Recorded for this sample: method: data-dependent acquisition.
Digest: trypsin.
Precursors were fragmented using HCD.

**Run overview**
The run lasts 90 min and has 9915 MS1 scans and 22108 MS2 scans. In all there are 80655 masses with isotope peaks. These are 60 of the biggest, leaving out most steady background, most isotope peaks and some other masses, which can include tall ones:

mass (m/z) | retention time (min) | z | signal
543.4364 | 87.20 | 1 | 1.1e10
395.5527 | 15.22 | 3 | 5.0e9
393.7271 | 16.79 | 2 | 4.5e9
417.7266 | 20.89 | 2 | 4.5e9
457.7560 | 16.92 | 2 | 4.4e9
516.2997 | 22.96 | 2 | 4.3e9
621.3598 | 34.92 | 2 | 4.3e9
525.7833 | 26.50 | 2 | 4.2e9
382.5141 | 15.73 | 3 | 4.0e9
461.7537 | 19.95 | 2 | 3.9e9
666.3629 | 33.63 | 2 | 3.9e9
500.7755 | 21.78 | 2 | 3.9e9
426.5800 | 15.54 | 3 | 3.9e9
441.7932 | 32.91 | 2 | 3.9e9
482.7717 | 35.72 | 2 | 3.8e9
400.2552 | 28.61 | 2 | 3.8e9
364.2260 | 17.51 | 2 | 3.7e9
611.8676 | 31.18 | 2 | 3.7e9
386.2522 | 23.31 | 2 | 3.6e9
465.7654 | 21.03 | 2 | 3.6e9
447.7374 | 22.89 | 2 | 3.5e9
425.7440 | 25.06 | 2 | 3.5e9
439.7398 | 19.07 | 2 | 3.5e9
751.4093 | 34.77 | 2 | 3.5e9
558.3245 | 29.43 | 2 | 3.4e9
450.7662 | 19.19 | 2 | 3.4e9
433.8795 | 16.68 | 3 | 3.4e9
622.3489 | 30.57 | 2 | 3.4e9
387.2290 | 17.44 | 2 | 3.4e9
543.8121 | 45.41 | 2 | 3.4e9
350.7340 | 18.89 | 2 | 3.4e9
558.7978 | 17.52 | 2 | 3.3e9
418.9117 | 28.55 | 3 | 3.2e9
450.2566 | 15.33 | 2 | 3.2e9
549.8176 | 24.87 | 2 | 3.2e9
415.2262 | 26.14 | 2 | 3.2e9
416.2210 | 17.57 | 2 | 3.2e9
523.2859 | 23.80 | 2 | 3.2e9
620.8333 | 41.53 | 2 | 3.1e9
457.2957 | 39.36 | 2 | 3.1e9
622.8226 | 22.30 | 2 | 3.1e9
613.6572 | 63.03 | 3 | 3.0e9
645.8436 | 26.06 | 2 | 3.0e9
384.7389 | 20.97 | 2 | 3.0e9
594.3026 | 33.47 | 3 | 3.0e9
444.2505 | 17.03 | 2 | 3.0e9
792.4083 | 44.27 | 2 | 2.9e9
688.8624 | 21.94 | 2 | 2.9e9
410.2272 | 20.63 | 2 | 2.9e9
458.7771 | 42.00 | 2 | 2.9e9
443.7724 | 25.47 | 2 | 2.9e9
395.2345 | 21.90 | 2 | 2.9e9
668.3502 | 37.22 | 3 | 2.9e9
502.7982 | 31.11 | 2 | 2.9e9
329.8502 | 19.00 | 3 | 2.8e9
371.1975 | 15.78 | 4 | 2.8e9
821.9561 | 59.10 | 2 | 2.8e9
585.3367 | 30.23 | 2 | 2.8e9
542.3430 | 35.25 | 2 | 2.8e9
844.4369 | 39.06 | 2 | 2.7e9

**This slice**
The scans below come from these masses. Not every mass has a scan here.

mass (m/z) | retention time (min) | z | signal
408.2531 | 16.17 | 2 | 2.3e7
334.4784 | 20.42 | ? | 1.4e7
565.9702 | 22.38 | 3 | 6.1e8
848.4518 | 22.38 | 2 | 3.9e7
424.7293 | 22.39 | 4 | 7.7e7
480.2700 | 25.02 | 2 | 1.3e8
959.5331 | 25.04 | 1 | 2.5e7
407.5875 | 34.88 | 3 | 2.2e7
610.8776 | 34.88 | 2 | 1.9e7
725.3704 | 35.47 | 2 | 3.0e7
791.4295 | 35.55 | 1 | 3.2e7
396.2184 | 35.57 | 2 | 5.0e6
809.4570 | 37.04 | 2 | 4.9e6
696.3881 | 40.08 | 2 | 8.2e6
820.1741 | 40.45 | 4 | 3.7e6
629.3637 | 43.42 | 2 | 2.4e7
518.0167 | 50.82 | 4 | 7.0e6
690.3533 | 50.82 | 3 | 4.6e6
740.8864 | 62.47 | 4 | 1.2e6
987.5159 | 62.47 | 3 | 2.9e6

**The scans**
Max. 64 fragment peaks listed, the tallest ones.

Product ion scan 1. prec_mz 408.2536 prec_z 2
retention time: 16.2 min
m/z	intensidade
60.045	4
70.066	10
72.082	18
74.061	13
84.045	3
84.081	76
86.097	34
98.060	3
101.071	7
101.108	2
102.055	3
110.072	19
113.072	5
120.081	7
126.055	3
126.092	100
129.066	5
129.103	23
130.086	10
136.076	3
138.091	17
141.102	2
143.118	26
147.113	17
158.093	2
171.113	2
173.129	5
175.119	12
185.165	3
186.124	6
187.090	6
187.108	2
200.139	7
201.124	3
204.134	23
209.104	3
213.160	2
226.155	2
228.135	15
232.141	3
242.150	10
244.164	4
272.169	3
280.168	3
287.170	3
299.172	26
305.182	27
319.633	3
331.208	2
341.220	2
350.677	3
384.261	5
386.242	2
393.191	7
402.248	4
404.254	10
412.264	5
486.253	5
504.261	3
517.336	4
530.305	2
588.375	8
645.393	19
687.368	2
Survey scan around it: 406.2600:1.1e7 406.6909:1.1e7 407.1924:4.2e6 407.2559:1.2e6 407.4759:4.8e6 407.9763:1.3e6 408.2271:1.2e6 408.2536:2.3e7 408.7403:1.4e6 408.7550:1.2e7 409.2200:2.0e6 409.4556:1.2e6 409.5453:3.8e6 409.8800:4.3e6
Rank 1: K[Acetyl]GAIVTGK - strong
Fragment ions:
72.082,immonium V
74.061,immonium T
84.081,immonium K-NH3
86.097,immonium L/I
101.108,immonium K
126.092,immonium K(ac)-NH3
129.103,y1-H2O
130.086,y1-NH3
143.118,a1
147.113,y1
186.124,y2-H2O
187.108,y2-NH3
200.139,a2
204.134,y2
228.135,b2
242.150,internal GAI
287.170,y3-H2O
299.172,b3
305.182,y3
341.220,internal GAIV
386.242,y4-H2O
404.254,y4
517.336,y5
588.375,y6
645.393,y7

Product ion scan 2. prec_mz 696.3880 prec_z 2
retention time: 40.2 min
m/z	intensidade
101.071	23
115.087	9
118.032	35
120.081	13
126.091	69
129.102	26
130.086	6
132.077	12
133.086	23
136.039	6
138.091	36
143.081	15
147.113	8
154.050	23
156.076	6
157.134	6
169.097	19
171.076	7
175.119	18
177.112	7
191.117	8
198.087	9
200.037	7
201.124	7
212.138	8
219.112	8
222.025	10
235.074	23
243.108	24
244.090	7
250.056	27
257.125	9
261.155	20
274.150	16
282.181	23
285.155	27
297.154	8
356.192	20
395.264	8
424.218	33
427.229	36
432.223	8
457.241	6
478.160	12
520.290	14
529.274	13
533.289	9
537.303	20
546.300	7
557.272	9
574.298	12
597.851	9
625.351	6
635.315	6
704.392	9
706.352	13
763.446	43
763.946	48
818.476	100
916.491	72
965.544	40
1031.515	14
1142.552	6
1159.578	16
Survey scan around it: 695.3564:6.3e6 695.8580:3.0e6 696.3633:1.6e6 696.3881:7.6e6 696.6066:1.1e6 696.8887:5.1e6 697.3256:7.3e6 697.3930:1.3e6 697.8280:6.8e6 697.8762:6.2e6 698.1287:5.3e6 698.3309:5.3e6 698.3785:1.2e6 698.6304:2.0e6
Rank 1: AANK[Acetyl]FPAIIYGGK - strong
Fragment ions:
115.087,a2
120.081,immonium F
126.091,immonium K(ac)-NH3
129.102,y1-H2O
130.086,y1-NH3
143.081,b2
147.113,y1
257.125,b3
261.155,y3
282.181,internal PAI
356.192,internal ANK[Acetyl]
395.264,internal PAII
424.218,y4
427.229,b4
432.223,internal NK[Acetyl]F
529.274,internal NK[Acetyl]FP
537.303,y5
546.300,a5
557.272,b5-NH3
574.298,b5
625.351,y11^2
704.392,y7-NH3
818.476,y8
965.544,y9

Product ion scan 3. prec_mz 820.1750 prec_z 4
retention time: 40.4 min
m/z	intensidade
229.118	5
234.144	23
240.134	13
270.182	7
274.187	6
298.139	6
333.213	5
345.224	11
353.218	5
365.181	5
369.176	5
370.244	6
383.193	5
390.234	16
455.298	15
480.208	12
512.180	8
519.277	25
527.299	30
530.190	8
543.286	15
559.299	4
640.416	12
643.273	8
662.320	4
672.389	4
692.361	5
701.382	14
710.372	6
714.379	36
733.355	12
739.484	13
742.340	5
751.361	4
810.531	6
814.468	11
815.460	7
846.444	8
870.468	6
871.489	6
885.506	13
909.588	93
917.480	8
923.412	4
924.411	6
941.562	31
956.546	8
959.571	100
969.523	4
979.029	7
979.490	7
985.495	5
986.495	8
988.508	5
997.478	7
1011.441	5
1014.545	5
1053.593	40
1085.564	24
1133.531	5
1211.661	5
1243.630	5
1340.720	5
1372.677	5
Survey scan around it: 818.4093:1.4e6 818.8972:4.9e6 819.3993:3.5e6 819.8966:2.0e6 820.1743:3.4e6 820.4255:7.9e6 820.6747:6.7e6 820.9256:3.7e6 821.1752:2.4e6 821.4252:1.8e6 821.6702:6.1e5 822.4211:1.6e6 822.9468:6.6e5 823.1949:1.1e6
Rank 1: none found

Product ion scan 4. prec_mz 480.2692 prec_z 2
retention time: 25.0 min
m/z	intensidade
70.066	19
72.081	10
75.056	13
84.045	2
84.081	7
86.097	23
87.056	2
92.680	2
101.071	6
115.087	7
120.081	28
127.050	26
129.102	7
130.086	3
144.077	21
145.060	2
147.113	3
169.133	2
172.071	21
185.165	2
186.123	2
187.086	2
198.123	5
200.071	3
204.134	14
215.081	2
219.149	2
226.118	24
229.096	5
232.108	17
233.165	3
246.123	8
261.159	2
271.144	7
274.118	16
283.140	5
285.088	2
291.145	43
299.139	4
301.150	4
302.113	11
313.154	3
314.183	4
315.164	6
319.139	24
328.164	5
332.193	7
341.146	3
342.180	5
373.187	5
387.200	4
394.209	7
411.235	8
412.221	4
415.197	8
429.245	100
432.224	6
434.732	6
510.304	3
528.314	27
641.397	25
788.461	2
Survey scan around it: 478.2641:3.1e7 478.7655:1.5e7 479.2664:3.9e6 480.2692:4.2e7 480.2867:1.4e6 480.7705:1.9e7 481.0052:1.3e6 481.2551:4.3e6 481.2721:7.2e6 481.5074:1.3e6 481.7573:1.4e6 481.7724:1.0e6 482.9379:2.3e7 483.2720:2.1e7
Rank 1: [Carbamidomethyl]-NFLVPQGK - strong
Fragment ions:
70.066,immonium P
72.081,immonium V
84.045,immonium Q-NH3
84.081,immonium K-NH3
86.097,immonium L/I
87.056,immonium N
101.071,immonium Q
120.081,immonium F
129.102,y1-H2O
130.086,y1-NH3
144.077,a1
147.113,y1
172.071,b1
186.123,y2-H2O
198.123,internal PQ-CO
204.134,y2
226.118,internal PQ
233.165,internal FL-CO
261.159,internal FL
283.140,internal PQG
291.145,a2
302.113,b2-NH3
314.183,y3-H2O
315.164,y3-NH3
319.139,b2
332.193,y3
411.235,y4-H2O
412.221,y4-NH3
415.197,b3-NH3
429.245,y4
432.224,b3
528.314,y5
641.397,y6
788.461,y7

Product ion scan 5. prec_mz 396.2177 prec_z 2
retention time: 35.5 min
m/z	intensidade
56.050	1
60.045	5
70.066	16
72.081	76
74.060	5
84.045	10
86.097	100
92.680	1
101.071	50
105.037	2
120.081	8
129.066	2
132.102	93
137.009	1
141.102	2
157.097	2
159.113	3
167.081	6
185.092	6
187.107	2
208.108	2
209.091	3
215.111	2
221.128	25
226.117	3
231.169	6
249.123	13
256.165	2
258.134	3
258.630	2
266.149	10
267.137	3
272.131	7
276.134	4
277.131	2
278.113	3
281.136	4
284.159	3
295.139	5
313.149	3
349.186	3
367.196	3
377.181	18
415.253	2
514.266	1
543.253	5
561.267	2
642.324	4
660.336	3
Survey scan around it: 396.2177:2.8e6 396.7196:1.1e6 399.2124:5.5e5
Rank 1: TFQPSVL - strong
Fragment ions:
60.045,immonium S
70.066,immonium P
72.081,immonium V
74.060,a1
84.045,immonium Q-NH3
86.097,immonium L/I
101.071,immonium Q
120.081,immonium F
132.102,y1
157.097,internal PS-CO
159.113,internal SV-CO
167.081,internal PS-H2O
185.092,internal PS
187.107,internal SV
221.128,a2
226.117,internal QP
231.169,y2
249.123,b2
266.149,internal PSV-H2O
276.134,internal FQ
284.159,internal PSV
295.139,internal QPS-H2O
313.149,internal QPS
349.186,a3
377.181,b3
415.253,y4
543.253,b5-H2O
561.267,b5
642.324,b6-H2O
660.336,b6

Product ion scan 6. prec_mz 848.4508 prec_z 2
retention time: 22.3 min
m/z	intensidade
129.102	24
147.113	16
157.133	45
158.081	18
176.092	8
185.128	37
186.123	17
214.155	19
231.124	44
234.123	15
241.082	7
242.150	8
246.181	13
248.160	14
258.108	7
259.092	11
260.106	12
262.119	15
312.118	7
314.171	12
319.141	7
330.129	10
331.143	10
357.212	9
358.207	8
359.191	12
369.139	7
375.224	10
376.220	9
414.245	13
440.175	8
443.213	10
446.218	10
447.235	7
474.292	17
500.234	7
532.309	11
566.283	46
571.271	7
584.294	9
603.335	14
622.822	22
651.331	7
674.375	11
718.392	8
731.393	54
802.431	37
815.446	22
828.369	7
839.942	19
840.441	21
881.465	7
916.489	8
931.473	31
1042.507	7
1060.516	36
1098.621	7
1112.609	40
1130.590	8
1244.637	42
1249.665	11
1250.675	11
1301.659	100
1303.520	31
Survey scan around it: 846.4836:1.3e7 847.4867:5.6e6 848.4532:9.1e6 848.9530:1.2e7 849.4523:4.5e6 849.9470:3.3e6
Rank 1: NFGKHPVTPWGVQTK - very strong
Fragment ions:
129.102,y1-H2O
147.113,y1
234.123,a2
248.160,y2
262.119,b2
319.141,b3
358.207,y3-H2O
359.191,y3-NH3
376.220,y3
447.235,b4
532.309,y5
566.283,b5-H2O
584.294,b5
718.392,y6
815.446,y7
839.942,prec-NH3^2
840.441,prec-NH3^2 M+1
881.465,b8
916.489,y8
1112.609,y10
1249.665,y11
1250.675,y11 M+1

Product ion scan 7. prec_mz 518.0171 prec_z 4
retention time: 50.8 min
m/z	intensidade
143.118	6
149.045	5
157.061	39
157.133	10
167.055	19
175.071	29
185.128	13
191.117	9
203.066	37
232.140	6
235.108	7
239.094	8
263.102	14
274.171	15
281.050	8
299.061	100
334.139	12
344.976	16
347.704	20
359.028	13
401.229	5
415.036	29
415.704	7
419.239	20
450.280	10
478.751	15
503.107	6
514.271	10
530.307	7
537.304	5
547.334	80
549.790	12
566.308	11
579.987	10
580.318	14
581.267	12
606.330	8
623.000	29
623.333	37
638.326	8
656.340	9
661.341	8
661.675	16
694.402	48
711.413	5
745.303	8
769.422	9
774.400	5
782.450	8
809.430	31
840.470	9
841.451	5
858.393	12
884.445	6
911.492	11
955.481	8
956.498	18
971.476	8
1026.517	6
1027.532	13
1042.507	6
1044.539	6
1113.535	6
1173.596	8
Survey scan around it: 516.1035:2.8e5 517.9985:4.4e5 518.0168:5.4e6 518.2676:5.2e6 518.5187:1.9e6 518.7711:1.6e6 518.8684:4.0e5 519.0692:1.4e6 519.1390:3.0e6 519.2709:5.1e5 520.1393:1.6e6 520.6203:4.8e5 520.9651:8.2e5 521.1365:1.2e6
Rank 1: SDEEGRALLAAFDFPFRK - very strong
Fragment ions:
157.133,internal AL-CO
175.071,a2
185.128,internal AL
203.066,b2
232.140,y5^3
235.108,internal FD-CO
263.102,internal FD
274.171,y4^2
334.139,internal AFD
347.704,y5^2
401.229,internal PFR
450.280,y3
478.751,y7^2
514.271,y8^2
530.307,y4-NH3
547.334,y4
549.790,y9^2
579.987,y15^3
580.318,y15^3 M+1
606.330,y10^2
623.000,y16^3
623.333,y16^3 M+1
661.341,y17^3
661.675,y17^3 M+1
694.402,y5
745.303,b7
809.430,y6
858.393,b8
956.498,y7
971.476,b9
1027.532,y8
1042.507,b10

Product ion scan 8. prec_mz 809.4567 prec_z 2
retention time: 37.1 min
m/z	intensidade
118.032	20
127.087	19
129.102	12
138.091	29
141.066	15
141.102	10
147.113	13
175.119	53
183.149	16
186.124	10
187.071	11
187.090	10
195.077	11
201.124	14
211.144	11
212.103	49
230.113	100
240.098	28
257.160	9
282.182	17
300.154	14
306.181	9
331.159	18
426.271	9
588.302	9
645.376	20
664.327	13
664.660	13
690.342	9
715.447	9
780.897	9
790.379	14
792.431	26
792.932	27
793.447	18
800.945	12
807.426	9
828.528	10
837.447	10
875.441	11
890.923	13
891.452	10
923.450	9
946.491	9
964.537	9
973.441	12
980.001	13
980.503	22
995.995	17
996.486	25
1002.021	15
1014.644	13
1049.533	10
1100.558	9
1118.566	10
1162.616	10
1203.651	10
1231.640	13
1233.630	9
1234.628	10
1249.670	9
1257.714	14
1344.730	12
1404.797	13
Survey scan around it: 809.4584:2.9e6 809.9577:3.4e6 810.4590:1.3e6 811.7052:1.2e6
Rank 1: [Carbamidomethyl]-RFGGESVLAGSIIVR - moderate
Fragment ions:
175.119,y1
257.160,y2-NH3
715.447,y7
790.379,b7
800.945,prec-NH3^2
828.528,y8
1014.644,y10
1100.558,b11-H2O
1118.566,b11
1203.651,a12
1231.640,b12
1257.714,y13
1344.730,b13
1404.797,y14

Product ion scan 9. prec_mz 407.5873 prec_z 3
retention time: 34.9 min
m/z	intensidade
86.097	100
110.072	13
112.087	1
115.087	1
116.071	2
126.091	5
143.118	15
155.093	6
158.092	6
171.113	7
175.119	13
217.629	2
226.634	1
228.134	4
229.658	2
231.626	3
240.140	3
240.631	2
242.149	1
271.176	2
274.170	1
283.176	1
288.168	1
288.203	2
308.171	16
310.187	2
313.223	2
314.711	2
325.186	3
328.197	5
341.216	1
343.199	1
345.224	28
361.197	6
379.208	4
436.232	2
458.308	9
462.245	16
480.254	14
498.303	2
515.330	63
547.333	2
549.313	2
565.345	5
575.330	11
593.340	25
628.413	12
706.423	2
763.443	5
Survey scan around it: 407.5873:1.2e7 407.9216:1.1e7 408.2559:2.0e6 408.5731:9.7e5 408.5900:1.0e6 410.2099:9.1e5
Rank 1: HK[Acetyl]ATLLGLGLR - strong
Fragment ions:
86.097,immonium L/I
110.072,immonium H
112.087,immonium R-NH3
126.091,immonium K(ac)-NH3
143.118,immonium K(ac)
158.092,y1-NH3
171.113,internal LG
175.119,y1
228.134,internal GLG
229.658,y4^2
231.626,b4-H2O^2
240.631,b4^2
242.149,internal K[Acetyl]A
271.176,y2-NH3
288.168,b5-H2O^2
288.203,y2
308.171,b2
314.711,y6^2
325.186,internal K[Acetyl]AT-H2O
328.197,y3-NH3
341.216,internal LGLG
343.199,internal K[Acetyl]AT
345.224,y3
361.197,b3-H2O
379.208,b3
458.308,y4
462.245,b4-H2O
480.254,b4
498.303,y5-NH3
515.330,y5
565.345,a5
575.330,b5-H2O
593.340,b5
628.413,y6
706.423,b6
763.443,b7

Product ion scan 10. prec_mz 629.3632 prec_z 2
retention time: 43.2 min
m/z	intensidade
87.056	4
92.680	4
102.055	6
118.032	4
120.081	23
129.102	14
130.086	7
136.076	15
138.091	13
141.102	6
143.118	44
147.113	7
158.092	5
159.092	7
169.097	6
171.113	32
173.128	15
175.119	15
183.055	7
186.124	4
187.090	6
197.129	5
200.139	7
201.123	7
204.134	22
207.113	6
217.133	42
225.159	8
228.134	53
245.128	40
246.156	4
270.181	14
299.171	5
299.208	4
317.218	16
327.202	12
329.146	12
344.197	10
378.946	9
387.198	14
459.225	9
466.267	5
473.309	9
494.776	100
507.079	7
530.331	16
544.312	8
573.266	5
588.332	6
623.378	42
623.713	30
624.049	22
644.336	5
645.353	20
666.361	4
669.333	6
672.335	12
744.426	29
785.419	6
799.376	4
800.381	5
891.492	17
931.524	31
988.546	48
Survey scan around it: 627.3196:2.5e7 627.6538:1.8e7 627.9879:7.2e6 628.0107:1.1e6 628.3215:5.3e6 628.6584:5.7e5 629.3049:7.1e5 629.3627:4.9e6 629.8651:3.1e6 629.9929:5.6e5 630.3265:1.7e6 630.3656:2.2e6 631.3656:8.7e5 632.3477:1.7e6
Rank 1: no peptide assigned

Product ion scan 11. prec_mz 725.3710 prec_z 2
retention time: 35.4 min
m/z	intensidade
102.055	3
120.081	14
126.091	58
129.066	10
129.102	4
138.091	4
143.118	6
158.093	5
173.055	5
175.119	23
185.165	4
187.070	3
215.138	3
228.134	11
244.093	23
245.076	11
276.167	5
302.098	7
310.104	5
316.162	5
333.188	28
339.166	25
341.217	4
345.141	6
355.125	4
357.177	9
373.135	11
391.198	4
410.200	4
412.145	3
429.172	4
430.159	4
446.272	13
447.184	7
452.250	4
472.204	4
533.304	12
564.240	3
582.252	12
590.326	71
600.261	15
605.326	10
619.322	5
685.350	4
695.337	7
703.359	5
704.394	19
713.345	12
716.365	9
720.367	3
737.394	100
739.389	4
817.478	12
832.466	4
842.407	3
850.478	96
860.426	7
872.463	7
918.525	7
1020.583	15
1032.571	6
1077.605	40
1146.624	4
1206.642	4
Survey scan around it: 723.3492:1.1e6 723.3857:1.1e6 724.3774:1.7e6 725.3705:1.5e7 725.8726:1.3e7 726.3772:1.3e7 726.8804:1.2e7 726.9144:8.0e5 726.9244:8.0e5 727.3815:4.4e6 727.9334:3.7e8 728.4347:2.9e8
Rank 1: AGDEGK[Acetyl]LFGSIGTR - strong
Fragment ions:
102.055,immonium E
120.081,immonium F
126.091,immonium K(ac)-NH3
129.066,b2
143.118,immonium K(ac)
158.093,y1-NH3
173.055,internal GD
175.119,y1
187.070,internal EG
228.134,internal GK[Acetyl]
244.093,b3
245.076,internal DE
276.167,y2
302.098,internal GDE
316.162,y3-NH3
333.188,y3
341.217,internal GK[Acetyl]L
345.141,a4
355.125,b4-H2O
357.177,b7^2
373.135,b4
412.145,b5-H2O
430.159,b5
446.272,y4
472.204,internal DEGK[Acetyl]
533.304,y5
582.252,b6-H2O
590.326,y6
600.261,b6
685.350,a7
695.337,b7-H2O
713.345,b7
716.365,prec-H2O^2
720.367,y7-NH3
737.394,y7
832.466,y8-H2O
842.407,b8-H2O
850.478,y8
1020.583,y9
1077.605,y10
1206.642,y11

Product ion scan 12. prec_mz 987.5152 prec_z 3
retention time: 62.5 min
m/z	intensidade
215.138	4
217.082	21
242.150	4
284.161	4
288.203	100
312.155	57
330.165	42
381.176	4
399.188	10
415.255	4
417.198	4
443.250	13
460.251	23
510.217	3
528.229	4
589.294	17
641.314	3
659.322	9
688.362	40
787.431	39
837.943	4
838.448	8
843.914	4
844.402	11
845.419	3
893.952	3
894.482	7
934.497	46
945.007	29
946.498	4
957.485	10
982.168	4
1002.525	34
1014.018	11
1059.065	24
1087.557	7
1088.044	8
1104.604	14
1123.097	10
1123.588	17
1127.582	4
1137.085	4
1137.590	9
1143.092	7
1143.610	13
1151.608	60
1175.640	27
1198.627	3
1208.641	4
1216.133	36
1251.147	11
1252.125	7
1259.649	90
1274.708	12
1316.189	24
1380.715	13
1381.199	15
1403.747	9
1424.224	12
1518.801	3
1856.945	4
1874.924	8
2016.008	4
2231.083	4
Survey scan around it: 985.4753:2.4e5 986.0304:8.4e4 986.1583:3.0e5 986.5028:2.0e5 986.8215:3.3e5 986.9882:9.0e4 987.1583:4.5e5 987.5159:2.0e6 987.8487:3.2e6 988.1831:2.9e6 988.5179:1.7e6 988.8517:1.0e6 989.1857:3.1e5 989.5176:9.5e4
Rank 1: ISELSEGQIDTLRDEVAK[Acetyl]FVVEGDLR - strong
Fragment ions:
215.138,internal TL
217.082,internal SE
242.150,internal QI
288.203,y2
312.155,b3-H2O
330.165,b3
415.255,a4
417.198,internal SELS
443.250,b4
460.251,y4
589.294,y5
641.314,b6-H2O
659.322,b6
688.362,y6
787.431,y7
837.943,y14^2
843.914,b15^2
844.402,b8
894.482,y15^2
934.497,y8
945.007,y16^2
957.485,b9
1002.525,y17^2
1014.018,b18^2
1059.065,y18^2
1087.557,b19^2
1104.604,y9
1123.097,y19^2
1137.085,b20^2
1137.590,b20^2 M+1
1143.092,y20-NH3^2
1151.608,y20^2
1175.640,y10
1216.133,y21^2
1251.147,b22^2
1259.649,y22^2
1274.708,y11
1316.189,y23^2
1380.715,y24^2
1403.747,y12
1424.224,y25^2
1856.945,b17

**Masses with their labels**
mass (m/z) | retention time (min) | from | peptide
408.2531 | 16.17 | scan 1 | K[Acetyl]GAIVTGK
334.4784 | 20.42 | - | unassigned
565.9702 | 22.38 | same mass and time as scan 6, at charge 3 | NFGKHPVTPWGVQTK
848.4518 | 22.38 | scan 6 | NFGKHPVTPWGVQTK
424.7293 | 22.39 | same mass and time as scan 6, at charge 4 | NFGKHPVTPWGVQTK
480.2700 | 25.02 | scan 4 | [Carbamidomethyl]-NFLVPQGK
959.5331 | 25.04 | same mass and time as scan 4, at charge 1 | [Carbamidomethyl]-NFLVPQGK
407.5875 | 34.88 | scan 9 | HK[Acetyl]ATLLGLGLR
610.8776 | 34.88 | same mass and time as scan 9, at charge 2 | HK[Acetyl]ATLLGLGLR
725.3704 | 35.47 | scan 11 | AGDEGK[Acetyl]LFGSIGTR
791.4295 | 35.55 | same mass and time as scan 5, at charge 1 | TFQPSVL
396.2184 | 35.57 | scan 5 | TFQPSVL
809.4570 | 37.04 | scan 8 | [Carbamidomethyl]-RFGGESVLAGSIIVR (uncertain)
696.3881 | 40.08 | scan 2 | AANK[Acetyl]FPAIIYGGK
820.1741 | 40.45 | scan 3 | unassigned
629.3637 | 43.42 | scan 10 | unassigned
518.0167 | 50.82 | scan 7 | SDEEGRALLAAFDFPFRK
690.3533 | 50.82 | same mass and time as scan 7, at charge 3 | SDEEGRALLAAFDFPFRK
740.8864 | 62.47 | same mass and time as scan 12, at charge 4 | ISELSEGQIDTLRDEVAK[Acetyl]FVVEGDLR
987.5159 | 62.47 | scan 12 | ISELSEGQIDTLRDEVAK[Acetyl]FVVEGDLR